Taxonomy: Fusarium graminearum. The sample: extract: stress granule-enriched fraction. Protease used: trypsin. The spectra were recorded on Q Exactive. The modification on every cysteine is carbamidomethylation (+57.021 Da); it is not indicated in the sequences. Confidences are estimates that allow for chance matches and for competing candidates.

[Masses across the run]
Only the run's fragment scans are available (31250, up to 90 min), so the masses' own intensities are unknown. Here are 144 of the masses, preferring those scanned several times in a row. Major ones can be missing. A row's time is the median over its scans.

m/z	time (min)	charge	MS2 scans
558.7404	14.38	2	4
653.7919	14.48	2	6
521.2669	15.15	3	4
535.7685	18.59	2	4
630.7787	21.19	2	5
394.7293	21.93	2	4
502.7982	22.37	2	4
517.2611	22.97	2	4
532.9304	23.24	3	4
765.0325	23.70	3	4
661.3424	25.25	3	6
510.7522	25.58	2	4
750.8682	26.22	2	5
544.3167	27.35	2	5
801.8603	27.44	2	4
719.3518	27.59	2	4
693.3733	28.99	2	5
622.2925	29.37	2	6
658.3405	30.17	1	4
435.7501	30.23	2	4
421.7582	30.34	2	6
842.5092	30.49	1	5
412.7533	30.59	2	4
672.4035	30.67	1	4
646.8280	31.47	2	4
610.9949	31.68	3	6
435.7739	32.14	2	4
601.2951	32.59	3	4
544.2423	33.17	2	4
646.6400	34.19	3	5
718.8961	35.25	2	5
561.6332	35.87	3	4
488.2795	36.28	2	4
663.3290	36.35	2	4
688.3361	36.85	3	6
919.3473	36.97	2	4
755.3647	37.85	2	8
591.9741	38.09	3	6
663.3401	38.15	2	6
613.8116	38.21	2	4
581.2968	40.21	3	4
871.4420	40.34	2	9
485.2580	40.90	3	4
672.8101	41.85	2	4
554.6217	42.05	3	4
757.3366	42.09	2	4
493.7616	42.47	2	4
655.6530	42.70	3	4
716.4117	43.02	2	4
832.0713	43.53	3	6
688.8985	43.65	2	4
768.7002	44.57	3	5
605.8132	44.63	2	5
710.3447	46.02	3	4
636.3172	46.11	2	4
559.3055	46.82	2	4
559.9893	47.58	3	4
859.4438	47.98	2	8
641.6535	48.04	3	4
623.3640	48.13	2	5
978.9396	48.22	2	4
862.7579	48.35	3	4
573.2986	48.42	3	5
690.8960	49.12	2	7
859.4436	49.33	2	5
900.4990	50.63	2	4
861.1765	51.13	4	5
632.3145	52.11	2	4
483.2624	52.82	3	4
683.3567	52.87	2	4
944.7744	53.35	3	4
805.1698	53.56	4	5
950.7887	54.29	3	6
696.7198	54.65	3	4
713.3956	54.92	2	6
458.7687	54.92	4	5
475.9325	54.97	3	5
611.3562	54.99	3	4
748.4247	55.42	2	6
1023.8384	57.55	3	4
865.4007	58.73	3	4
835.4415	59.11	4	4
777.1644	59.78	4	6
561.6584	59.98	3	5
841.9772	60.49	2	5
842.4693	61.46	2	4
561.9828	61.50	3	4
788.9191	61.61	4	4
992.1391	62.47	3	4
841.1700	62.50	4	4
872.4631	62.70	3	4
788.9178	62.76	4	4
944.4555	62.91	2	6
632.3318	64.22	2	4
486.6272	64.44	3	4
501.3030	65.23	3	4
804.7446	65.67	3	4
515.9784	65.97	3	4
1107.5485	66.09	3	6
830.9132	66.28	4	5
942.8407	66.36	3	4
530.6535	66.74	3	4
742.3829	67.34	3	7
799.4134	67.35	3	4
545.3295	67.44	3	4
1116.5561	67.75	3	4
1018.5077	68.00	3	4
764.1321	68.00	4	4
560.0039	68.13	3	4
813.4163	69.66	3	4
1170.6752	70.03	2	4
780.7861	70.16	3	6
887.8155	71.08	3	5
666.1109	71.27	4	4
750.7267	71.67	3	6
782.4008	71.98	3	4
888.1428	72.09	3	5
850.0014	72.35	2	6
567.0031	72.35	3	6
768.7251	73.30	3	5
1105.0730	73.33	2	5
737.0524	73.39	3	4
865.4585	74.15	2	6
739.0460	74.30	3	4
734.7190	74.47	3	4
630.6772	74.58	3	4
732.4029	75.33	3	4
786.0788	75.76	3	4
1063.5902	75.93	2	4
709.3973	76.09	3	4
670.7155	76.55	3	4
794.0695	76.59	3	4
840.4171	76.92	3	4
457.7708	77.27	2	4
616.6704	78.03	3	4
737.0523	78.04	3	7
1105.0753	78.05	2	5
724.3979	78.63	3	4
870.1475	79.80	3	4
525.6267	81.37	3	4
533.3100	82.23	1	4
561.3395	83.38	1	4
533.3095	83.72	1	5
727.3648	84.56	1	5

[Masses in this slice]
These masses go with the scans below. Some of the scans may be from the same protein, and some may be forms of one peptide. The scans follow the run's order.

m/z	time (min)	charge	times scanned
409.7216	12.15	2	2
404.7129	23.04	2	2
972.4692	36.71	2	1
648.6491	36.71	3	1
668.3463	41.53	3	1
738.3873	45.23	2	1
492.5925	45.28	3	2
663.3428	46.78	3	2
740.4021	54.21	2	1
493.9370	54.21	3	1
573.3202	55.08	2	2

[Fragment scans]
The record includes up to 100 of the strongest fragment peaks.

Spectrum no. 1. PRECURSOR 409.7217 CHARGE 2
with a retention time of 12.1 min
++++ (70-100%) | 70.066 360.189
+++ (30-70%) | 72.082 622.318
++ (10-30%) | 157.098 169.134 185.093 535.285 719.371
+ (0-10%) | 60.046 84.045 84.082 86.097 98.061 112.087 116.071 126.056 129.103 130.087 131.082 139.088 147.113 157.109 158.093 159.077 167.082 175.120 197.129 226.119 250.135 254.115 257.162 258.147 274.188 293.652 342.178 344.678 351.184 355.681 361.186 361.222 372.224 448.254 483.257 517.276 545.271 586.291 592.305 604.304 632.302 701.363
Explained peaks: y1 +R = 175.120; y2 +V = 274.188; y3 +S = 361.222; y4 +S = 448.254; y5 +S = 535.285; y6 +S = 622.318; y7 +P = 719.371; y7++ = 360.189; b2 +VP = 197.129; y1-H2O = 157.109; y1-NH3 = 158.093; y2-NH3 = 257.162; y5-H2O = 517.276; y6-H2O = 604.304; y7-H2O = 701.363; y7-H2O++ = 351.184; a2 = 169.134; int PS-CO = 157.098; int PS-H2O = 167.082; int PS = 185.093; imm. S = 60.046; imm. P = 70.066; imm. V = 72.082; imm. R-NH3 = 112.087
Proposed peptides:
- VPSSSSVR	near certain
From: 3'(2'),5'-bisphosphate nucleotidase (FUG_LOCUS425975, A0A2H3HLV9, Gibberella zeae)

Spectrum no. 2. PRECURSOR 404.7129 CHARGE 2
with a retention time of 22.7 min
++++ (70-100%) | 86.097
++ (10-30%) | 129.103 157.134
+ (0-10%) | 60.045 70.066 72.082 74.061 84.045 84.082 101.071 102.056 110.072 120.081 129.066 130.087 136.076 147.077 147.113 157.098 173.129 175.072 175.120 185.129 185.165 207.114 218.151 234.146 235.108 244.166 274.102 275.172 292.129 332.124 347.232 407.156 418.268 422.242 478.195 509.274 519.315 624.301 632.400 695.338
Explained peaks: y1 +K = 147.113; y2 +A = 218.151; y3 +G = 275.172; y4 +F = 422.242; y5 +S = 509.274; y6 +D = 624.301; y7 +A = 695.338; b2 +LA = 185.129; y1-H2O = 129.103; y1-NH3 = 130.087; a2 = 157.134; int GA-CO = 101.071; int GA = 129.066; int SF-CO = 207.114; int SF = 235.108; int ADS = 274.102; int SFG = 292.129; int DSFG = 407.156; imm. S = 60.045; imm. K-NH3 = 84.082; imm. L/I = 86.097; imm. F = 120.081
Proposed peptides:
- LADSFGAK	near certain
From: 3'(2'),5'-bisphosphate nucleotidase (FUG_LOCUS425975, A0A2H3HLV9, Gibberella zeae)

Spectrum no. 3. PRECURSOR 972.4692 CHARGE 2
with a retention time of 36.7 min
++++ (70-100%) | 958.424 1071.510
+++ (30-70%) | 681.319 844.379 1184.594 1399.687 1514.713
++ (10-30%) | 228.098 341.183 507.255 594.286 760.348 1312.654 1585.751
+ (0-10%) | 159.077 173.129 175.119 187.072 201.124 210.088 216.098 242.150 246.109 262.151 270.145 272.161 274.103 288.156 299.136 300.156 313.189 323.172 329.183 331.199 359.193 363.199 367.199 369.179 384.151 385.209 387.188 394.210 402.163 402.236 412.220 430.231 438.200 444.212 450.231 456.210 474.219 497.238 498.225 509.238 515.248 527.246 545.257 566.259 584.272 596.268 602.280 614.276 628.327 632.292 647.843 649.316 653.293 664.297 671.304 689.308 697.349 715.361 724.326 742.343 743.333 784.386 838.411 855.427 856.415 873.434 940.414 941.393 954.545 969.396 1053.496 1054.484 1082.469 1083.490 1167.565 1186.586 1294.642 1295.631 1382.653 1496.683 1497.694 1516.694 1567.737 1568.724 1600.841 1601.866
Explained peaks: y1 +R = 175.119; y2 +S = 262.151; y3 +T = 363.199; y4 +S = 450.231; y5 +G = 507.255; y6 +S = 594.286; y7 +S = 681.319; y8 +Y = 844.379; y9 +N = 958.424; y10 +I = 1071.510; y11 +I = 1184.594; y12 +Q = 1312.654; y13 +S = 1399.687; y14 +D = 1514.713; y15 +A = 1585.751; b2 +AS = 159.077; b3 +S = 246.109; b4 +L = 359.193; b5 +A = 430.231; b6 +D = 545.257; b7 +S = 632.292; b8 +Q = 760.348; b9 +I = 873.434; y7-NH3 = 664.297; y9-H2O = 940.414; y9-NH3 = 941.393; y10-H2O = 1053.496; y10-NH3 = 1054.484; y11-NH3 = 1167.565; y12-H2O = 1294.642; y12-NH3 = 1295.631; y13-NH3 = 1382.653; y14-NH3 = 1497.694; y15-H2O = 1567.737; y15-NH3 = 1568.724; b3-H2O = 228.098; b4-H2O = 341.183; b5-H2O = 412.220; b6-H2O = 527.246; b7-H2O = 614.276; b8-H2O = 742.343; b9-H2O = 855.427; b9-NH3 = 856.415; a4 = 331.199; a5 = 402.236; int SL-CO = 173.129; int AD = 187.072; int SL = 201.124; int SQ = 216.098; int QI = 242.150; int SSL-H2O = 270.145; int SLA = 272.161; int ADS = 274.103; int SSL = 288.156; int LAD = 300.156; int SQI = 329.183; int SLAD = 387.188; int ADSQ = 402.163; int DSQI = 444.212
Proposed peptides:
- ASSLADSQIINYSSGSTSR	near certain
From: 3'(2'),5'-bisphosphate nucleotidase (FUG_LOCUS425975, A0A2H3HLV9, Gibberella zeae)

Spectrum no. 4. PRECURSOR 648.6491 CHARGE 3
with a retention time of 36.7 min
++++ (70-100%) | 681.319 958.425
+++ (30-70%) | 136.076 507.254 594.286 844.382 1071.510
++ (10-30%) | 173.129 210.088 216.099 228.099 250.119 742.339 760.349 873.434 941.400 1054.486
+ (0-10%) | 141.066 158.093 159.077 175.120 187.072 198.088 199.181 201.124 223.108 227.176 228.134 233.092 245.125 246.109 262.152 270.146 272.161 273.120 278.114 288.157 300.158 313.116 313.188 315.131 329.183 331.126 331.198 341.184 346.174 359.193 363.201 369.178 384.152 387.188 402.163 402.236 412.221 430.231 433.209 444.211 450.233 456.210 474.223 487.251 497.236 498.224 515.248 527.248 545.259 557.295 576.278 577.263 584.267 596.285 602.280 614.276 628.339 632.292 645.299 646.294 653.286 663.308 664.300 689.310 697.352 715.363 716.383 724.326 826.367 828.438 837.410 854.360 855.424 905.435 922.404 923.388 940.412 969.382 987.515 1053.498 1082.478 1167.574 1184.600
Same neutral mass as scan 3, at another charge and at about the same time. Shared peaks include that scan's y4, y5, y6, y7, y8, y9, y10 and y11.
Explained peaks: y1 +R = 175.120; y2 +S = 262.152; y3 +T = 363.201; y4 +S = 450.233; y5 +G = 507.254; y6 +S = 594.286; y7 +S = 681.319; y8 +Y = 844.382; y9 +N = 958.425; y10 +I = 1071.510; y11 +I = 1184.600; b2 +AS = 159.077; b3 +S = 246.109; b4 +L = 359.193; b5 +A = 430.231; b6 +D = 545.259; b7 +S = 632.292; b8 +Q = 760.349; b9 +I = 873.434; y1-NH3 = 158.093; y2-NH3 = 245.125; y3-NH3 = 346.174; y4-NH3 = 433.209; y6-H2O = 576.278; y6-NH3 = 577.263; y7-H2O = 663.308; y8-H2O = 826.367; y9-H2O = 940.412; y9-NH3 = 941.400; y10-H2O = 1053.498; y10-NH3 = 1054.486; y11-NH3 = 1167.574; b2-H2O = 141.066; b3-H2O = 228.099; b4-H2O = 341.184; b5-H2O = 412.221; b6-H2O = 527.248; b7-H2O = 614.276; b8-H2O = 742.339; b9-H2O = 855.424; a4 = 331.198; a5 = 402.236; int SL-CO = 173.129; int AD = 187.072; int SQ-H2O = 198.088; int II-CO = 199.181; int SL = 201.124; int SQ = 216.099; int II = 227.176; int IN = 228.134; int NY-CO = 250.119; int SSL-H2O = 270.146; int SLA = 272.161; int NY = 278.114; int SSL = 288.157; int LAD = 300.158; int DSQ-H2O = 313.116; int SQI = 329.183; int DSQ = 331.126; int SLAD = 387.188; int ADSQ = 402.163; int DSQI = 444.211; imm. Y = 136.076
Proposed peptides:
- ASSLADSQIINYSSGSTSR	near certain
From: 3'(2'),5'-bisphosphate nucleotidase (FUG_LOCUS425975, A0A2H3HLV9, Gibberella zeae)

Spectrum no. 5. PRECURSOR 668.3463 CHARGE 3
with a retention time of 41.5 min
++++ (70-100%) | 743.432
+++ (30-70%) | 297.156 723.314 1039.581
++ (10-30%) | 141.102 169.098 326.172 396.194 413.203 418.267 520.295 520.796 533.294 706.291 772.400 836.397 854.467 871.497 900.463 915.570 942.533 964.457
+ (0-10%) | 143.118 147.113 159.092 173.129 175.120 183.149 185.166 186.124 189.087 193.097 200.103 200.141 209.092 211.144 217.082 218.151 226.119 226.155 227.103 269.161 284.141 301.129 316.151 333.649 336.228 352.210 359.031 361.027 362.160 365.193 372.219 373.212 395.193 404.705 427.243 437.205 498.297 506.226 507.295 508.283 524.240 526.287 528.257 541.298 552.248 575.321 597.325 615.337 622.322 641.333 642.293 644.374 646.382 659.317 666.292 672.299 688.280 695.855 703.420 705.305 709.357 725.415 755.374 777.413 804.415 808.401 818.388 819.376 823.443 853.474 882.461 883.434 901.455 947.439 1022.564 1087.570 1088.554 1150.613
Explained peaks: y1 +K = 147.113; y2 +A = 218.151; y4 +SI = 418.267; y5 +D = 533.294; y6 +L = 646.382; y7 +P = 743.432; y7++ = 372.219; y8 +Q = 871.497; y9 +A = 942.533; y10 +P = 1039.581; y10++ = 520.295; b4 = 552.248; b5 +N = 666.292; b5++ = 333.649; b6 +G = 723.314; b6++ = 362.160; b7 +L = 836.397; b8 +Q = 964.457; y2-H2O = 200.141; y7-H2O = 725.415; y8-H2O = 853.474; y8-NH3 = 854.467; y8-H2O++ = 427.243; y11-NH3 = 1150.613; y11-H2O++ = 575.321; b6-CH4SO = 659.317; b6-H2O = 705.305; b6-NH3 = 706.291; b7-CH4SO = 772.400; b7-H2O = 818.388; b7-NH3 = 819.376; b8-CH4SO = 900.463; b8-NH3 = 947.439; a7 = 808.401; int PA-CO = 141.102; int PA = 169.098; int PL-CO = 183.149; int AQ = 200.103; int PL = 211.144; int QP = 226.119; int QPA = 297.156; int LDS = 316.151; int PLD = 326.172; int PLDS = 413.203; int PAQPL = 507.295; int PLDSI = 526.287; int PLDSIA = 597.325; int PAQPLD = 622.322; y10++ 13C = 520.796
Proposed peptides:
- KM(ox)EFNGLQPAQPLDSIAK	near certain
From: 3'(2'),5'-bisphosphate nucleotidase (FUG_LOCUS425975, A0A2H3HLV9, Gibberella zeae)

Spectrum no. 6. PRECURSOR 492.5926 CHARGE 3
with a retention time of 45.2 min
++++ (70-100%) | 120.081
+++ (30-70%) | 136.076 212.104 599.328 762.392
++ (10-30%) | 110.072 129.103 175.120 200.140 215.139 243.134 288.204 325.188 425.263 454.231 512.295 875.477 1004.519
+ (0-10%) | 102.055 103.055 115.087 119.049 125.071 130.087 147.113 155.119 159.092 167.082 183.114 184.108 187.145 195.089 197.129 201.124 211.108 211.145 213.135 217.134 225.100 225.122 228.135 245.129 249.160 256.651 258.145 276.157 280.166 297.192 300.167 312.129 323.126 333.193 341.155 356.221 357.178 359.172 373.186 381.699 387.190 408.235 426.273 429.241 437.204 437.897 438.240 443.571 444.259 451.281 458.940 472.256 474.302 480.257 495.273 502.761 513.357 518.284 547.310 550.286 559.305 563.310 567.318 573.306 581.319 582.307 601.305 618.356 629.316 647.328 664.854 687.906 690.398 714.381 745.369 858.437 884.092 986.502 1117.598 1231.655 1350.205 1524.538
Explained peaks: y1 +R = 175.120; y2 +I = 288.204; y3 +H = 425.263; y3++ = 213.135; y4 +S = 512.295; y4++ = 256.651; y5 +S = 599.328; y5++ = 300.167; y6 +Y = 762.392; y6++ = 381.699; y7 +L = 875.477; y7++ = 438.240; y8 +E = 1004.519; y8++ = 502.761; y9 +I = 1117.598; y9++ = 559.305; y10 +N = 1231.655; y11++ +P = 664.854; y11+++ = 443.571; b2 +FP = 245.129; b3 +N = 359.172; b4 +I = 472.256; b5 +E = 601.305; b6 +L = 714.381; y3-NH3 = 408.235; y4-NH3 = 495.273; y5-H2O = 581.319; y5-NH3 = 582.307; y6-NH3 = 745.369; y6-NH3++ = 373.186; y8-H2O = 986.502; a2 = 217.134; a4 = 444.259; a5 = 573.306; int PN-CO = 184.108; int NI-CO = 200.140; int PN = 212.104; int IE-CO = 215.139; int SH = 225.100; int IE-H2O = 225.122; int NI = 228.135; int IE = 243.134; int SSH = 312.129; int PNI = 325.188; int IEL = 356.221; int NIE = 357.178; int PNIE = 454.231; int PNIEL = 567.318; imm. E = 102.055; imm. H = 110.072; imm. F = 120.081; imm. Y = 136.076
Proposed peptides:
- FPNIELYSSHIR	near certain
From: 3'(2'),5'-bisphosphate nucleotidase (FUG_LOCUS425975, A0A2H3HLV9, Gibberella zeae)

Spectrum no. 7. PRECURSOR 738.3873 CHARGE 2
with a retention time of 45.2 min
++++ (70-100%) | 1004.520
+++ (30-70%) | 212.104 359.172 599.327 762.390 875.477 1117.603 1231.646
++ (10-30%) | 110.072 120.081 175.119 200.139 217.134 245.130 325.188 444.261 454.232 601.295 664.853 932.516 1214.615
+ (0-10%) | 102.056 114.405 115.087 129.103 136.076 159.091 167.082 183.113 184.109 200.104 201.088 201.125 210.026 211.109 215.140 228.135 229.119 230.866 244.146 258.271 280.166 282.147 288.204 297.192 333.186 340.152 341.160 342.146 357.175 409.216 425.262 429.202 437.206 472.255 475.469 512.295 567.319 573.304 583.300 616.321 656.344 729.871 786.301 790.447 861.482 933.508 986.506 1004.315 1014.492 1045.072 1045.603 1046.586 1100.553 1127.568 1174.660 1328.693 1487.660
The same neutral mass as scan 6, in a different charge state and at about the same time. Recurring here: scan 6's y4, y5, y6, y7, y8, y9, y10 and y11++.
Explained peaks: y1 +R = 175.119; y2 +I = 288.204; y3 +H = 425.262; y4 +S = 512.295; y5 +S = 599.327; y6 +Y = 762.390; y7 +L = 875.477; y8 +E = 1004.520; y9 +I = 1117.603; y10 +N = 1231.646; y10++ = 616.321; y11 +P = 1328.693; y11++ = 664.853; b2 +FP = 245.130; b3 +N = 359.172; b4 +I = 472.255; b5 +E = 601.295; y8-H2O = 986.506; y10-NH3 = 1214.615; y11-NH3++ = 656.344; b3-H2O = 341.160; b3-NH3 = 342.146; a2 = 217.134; a4 = 444.261; a5 = 573.304; p-NH3++ = 729.871; int PN-CO = 184.109; int NI-CO = 200.139; int PN = 212.104; int NI = 228.135; int PNI = 325.188; int NIE = 357.175; int PNIE = 454.232; int PNIEL = 567.319; imm. E = 102.056; imm. H = 110.072; imm. F = 120.081; imm. Y = 136.076
Proposed peptides:
- FPNIELYSSHIR	near certain
From: 3'(2'),5'-bisphosphate nucleotidase (FUG_LOCUS425975, A0A2H3HLV9, Gibberella zeae)

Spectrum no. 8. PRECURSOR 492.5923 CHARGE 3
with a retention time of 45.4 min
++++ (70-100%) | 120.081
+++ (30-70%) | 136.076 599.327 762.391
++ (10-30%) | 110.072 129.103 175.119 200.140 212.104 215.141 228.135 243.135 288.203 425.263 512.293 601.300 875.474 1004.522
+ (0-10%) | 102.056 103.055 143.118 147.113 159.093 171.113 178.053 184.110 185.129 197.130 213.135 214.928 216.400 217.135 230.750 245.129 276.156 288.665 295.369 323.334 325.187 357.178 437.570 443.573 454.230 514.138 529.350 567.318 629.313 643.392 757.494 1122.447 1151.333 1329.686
The same precursor as scan 6 and at about the same time. Shared peaks include that scan's y3, y3++, y4, y5, y6, y7, y8 and y11+++.
Explained peaks: y1 +R = 175.119; y2 +I = 288.203; y3 +H = 425.263; y3++ = 213.135; y4 +S = 512.293; y5 +S = 599.327; y6 +Y = 762.391; y7 +L = 875.474; y8 +E = 1004.522; y11+++ +PNI = 443.573; b2 +FP = 245.129; b5 +NIE = 601.300; a2 = 217.135; int PN-CO = 184.110; int NI-CO = 200.140; int PN = 212.104; int IE-CO = 215.141; int NI = 228.135; int IE = 243.135; int PNI = 325.187; int NIE = 357.178; int PNIE = 454.230; int PNIEL = 567.318; imm. E = 102.056; imm. H = 110.072; imm. F = 120.081; imm. Y = 136.076
Proposed peptides:
- FPNIELYSSHIR	near certain
From: 3'(2'),5'-bisphosphate nucleotidase (FUG_LOCUS425975, A0A2H3HLV9, Gibberella zeae)

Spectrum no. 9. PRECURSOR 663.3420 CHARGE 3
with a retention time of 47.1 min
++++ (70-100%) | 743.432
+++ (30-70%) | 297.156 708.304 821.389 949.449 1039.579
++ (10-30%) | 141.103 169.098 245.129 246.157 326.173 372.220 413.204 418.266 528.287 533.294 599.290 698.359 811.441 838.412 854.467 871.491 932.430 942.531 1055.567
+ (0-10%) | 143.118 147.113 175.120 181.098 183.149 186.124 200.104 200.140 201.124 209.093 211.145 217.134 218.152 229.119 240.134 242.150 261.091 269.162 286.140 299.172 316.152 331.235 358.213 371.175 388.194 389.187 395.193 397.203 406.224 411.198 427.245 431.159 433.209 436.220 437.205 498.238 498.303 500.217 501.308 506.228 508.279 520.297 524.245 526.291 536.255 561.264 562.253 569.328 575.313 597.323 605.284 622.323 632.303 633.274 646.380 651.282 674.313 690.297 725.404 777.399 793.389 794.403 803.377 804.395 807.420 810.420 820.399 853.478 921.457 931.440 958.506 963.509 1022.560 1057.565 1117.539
Relative to scan 5, this peptide measures about 15.01 Da lighter. Recurring here: that scan's y5, y6, y7, y7++, y8, y9, y10 and y10++. Shifted by that mass: scan 5's b5 to 651.282, b6 to 708.304, b7 to 821.389, b8 to 949.449.
Explained peaks: y1 +K = 147.113; y2 +A = 218.152; y3 +I = 331.235; y4 +S = 418.266; y5 +D = 533.294; y6 +L = 646.380; y7 +P = 743.432; y7++ = 372.220; y8 +Q = 871.491; y9 +A = 942.531; y10 +P = 1039.579; y10++ = 520.297; b3 +KME = 389.187; b4 +F = 536.255; b5 +N(deam) = 651.282; b6 +G = 708.304; b7 +L = 821.389; b7++ = 411.198; b8 +Q = 949.449; b10 +PA = 1117.539; b17++ = 921.457; y2-H2O = 200.140; y2-NH3 = 201.124; y8-H2O = 853.478; y8-NH3 = 854.467; y8-H2O++ = 427.245; y10-NH3 = 1022.560; y11-H2O++ = 575.313; b3-H2O = 371.175; b5-H2O = 633.274; b6-H2O = 690.297; b7-H2O = 803.377; b8-H2O = 931.440; b8-NH3 = 932.430; b15-H2O++ = 820.399; a7 = 793.389; int PA-CO = 141.103; int PA = 169.098; int PL-CO = 183.149; int AQ = 200.104; int PL = 211.145; int LD = 229.119; int LQ = 242.150; int ME = 261.091; int N(deam)GL = 286.140; int QPA = 297.156; int GLQ = 299.172; int LDS = 316.152; int PLD = 326.173; int PLDS = 413.204; int FN(deam)GL = 433.209; int PLDSI = 526.291; int PLDSIA = 597.323; int PAQPLD = 622.323
Proposed peptides:
- KMEFN(deam)GLQPAQPLDSIAK	near certain
From: 3'(2'),5'-bisphosphate nucleotidase (FUG_LOCUS425975, A0A2H3HLV9, Gibberella zeae)

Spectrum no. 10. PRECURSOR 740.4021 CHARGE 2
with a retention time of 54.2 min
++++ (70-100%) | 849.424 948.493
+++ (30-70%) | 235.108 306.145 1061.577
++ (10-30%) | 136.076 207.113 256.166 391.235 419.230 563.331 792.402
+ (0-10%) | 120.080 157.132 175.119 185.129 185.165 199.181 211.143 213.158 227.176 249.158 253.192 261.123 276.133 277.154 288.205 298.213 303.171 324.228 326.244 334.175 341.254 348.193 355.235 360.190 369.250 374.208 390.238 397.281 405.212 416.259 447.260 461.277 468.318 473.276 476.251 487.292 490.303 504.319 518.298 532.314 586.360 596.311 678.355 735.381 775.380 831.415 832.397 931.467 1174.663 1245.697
Explained peaks: y1 +R = 175.119; y2 +L = 288.205; y3 +Q = 416.259; y4 +F = 563.331; y5 +D = 678.355; y6 +G = 735.381; y7 +G = 792.402; y8 +G = 849.424; y9 +V = 948.493; y10 +L = 1061.577; y11 +L = 1174.663; y12 +A = 1245.697; b2 +YA = 235.108; b3 +A = 306.145; b4 +L = 419.230; b5 +L = 532.314; y7-NH3 = 775.380; y8-H2O = 831.415; y8-NH3 = 832.397; y9-NH3 = 931.467; a2 = 207.113; a4 = 391.235; a5 = 504.319; int AL-CO = 157.132; int AL = 185.129; int LV-CO = 185.165; int LL-CO = 199.181; int LV = 213.158; int LL = 227.176; int AAL = 256.166; int FQ = 276.133; int ALL = 298.213; int LLV = 326.244; int AALL = 369.250; int ALLV = 397.281; imm. F = 120.080; imm. Y = 136.076
Proposed peptides:
- YAALLVGGGDFQLR	near certain
From: 3'(2'),5'-bisphosphate nucleotidase (FUG_LOCUS425975, A0A2H3HLV9, Gibberella zeae)

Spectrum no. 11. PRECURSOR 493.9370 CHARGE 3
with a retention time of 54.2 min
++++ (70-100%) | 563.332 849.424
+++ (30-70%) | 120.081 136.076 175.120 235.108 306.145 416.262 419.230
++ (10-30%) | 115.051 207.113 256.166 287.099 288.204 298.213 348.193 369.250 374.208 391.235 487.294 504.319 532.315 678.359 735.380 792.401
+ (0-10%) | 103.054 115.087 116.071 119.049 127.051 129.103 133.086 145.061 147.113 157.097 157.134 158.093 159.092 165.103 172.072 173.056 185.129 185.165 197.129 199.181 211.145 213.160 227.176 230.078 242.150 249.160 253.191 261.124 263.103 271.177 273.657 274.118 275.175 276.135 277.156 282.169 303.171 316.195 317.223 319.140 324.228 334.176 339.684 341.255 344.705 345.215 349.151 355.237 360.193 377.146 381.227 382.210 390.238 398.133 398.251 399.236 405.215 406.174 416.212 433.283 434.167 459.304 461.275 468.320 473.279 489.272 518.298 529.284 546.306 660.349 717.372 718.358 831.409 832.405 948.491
Same neutral mass as scan 10, at another charge and at about the same time. Recurring here: that scan's y2, y3, y4, y5, y6, y7, y8 and y9.
Explained peaks: y1 +R = 175.120; y2 +L = 288.204; y3 +Q = 416.262; y4 +F = 563.332; y4++ = 282.169; y5 +D = 678.359; y5++ = 339.684; y6 +G = 735.380; y7 +G = 792.401; y8 +G = 849.424; y9 +V = 948.491; b2 +YA = 235.108; b3 +A = 306.145; b4 +L = 419.230; b5 +L = 532.315; y1-NH3 = 158.093; y2-NH3 = 271.177; y3-H2O = 398.251; y3-NH3 = 399.236; y4-NH3 = 546.306; y4-NH3++ = 273.657; y5-H2O = 660.349; y6-H2O = 717.372; y6-NH3 = 718.358; y8-H2O = 831.409; y8-NH3 = 832.405; y8-H2O++ = 416.212; a2 = 207.113; a4 = 391.235; a5 = 504.319; int GG = 115.051; int VG-CO = 129.103; int GD-CO = 145.061; int VG = 157.097; int AL-CO = 157.134; int GGG = 172.072; int GD = 173.056; int AL = 185.129; int LV-CO = 185.165; int LL-CO = 199.181; int LV = 213.160; int LL = 227.176; int GGD = 230.078; int QL = 242.150; int AAL = 256.166; int DF = 263.103; int FQ = 276.135; int GGGD = 287.099; int ALL = 298.213; int AALL = 369.250; int GGDF = 377.146; imm. F = 120.081; imm. Y = 136.076
Proposed peptides:
- YAALLVGGGDFQLR	near certain
From: 3'(2'),5'-bisphosphate nucleotidase (FUG_LOCUS425975, A0A2H3HLV9, Gibberella zeae)

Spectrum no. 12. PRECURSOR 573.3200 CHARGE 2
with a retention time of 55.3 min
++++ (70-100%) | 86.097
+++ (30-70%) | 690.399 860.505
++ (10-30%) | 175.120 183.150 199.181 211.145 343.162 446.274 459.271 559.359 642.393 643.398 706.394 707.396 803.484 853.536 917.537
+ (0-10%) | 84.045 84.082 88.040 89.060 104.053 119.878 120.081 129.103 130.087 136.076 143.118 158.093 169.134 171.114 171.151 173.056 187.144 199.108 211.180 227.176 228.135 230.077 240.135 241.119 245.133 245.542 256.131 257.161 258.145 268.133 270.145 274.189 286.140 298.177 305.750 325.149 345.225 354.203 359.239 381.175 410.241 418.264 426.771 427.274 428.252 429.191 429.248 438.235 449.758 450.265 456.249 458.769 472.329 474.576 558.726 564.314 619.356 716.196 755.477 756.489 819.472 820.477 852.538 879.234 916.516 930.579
Explained peaks: y1 +R = 175.120; y2 +V = 274.189; y3 +A = 345.225; y4 +T = 446.274; y5 +L = 559.359; y6 +M = 690.399; y7 +L = 803.484; y8 +G = 860.505; b2 +DG = 173.056; b3 +L = 286.140; b4 +G = 343.162; b5 +L = 456.249; y1-NH3 = 158.093; y2-NH3 = 257.161; y4-NH3 = 429.248; b3-H2O = 268.133; b4-H2O = 325.149; b5-H2O = 438.235; a1 = 88.040; a3 = 258.145; a5 = 428.252; p-H2O++ = 564.314; int GL-CO = 143.118; int GL = 171.114; int GLG = 228.135; int LM = 245.133; imm. L/I = 86.097; imm. M = 104.053
Proposed peptides:
- DGLGLMLTAVR	near certain
From: 3'(2'),5'-bisphosphate nucleotidase (FUG_LOCUS425975, A0A2H3HLV9, Gibberella zeae)

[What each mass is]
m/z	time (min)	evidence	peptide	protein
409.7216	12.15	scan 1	VPSSSSVR	3'(2'),5'-bisphosphate nucleotidase (A0A2H3HLV9)
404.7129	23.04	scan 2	LADSFGAK	3'(2'),5'-bisphosphate nucleotidase (A0A2H3HLV9)
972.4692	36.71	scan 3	ASSLADSQIINYSSGSTSR	3'(2'),5'-bisphosphate nucleotidase (A0A2H3HLV9)
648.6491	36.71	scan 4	ASSLADSQIINYSSGSTSR	3'(2'),5'-bisphosphate nucleotidase (A0A2H3HLV9)
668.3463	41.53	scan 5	KM(ox)EFNGLQPAQPLDSIAK	3'(2'),5'-bisphosphate nucleotidase (A0A2H3HLV9)
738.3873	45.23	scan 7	FPNIELYSSHIR	3'(2'),5'-bisphosphate nucleotidase (A0A2H3HLV9)
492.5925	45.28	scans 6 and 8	FPNIELYSSHIR	3'(2'),5'-bisphosphate nucleotidase (A0A2H3HLV9)
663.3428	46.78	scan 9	KMEFN(deam)GLQPAQPLDSIAK	3'(2'),5'-bisphosphate nucleotidase (A0A2H3HLV9)
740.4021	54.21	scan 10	YAALLVGGGDFQLR	3'(2'),5'-bisphosphate nucleotidase (A0A2H3HLV9)
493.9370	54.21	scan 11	YAALLVGGGDFQLR	3'(2'),5'-bisphosphate nucleotidase (A0A2H3HLV9)
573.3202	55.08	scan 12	DGLGLMLTAVR	3'(2'),5'-bisphosphate nucleotidase (A0A2H3HLV9)

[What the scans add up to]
- Scans 1, 2, 3, 4, 5, 6, 7, 8, 9, 10, 11 and 12: 7 peptides of 3'(2'),5'-bisphosphate nucleotidase (FUG_LOCUS425975, A0A2H3HLV9, Gibberella zeae). These scans cover residues 183-193, 201-237 and 244-285 of its 352 residues.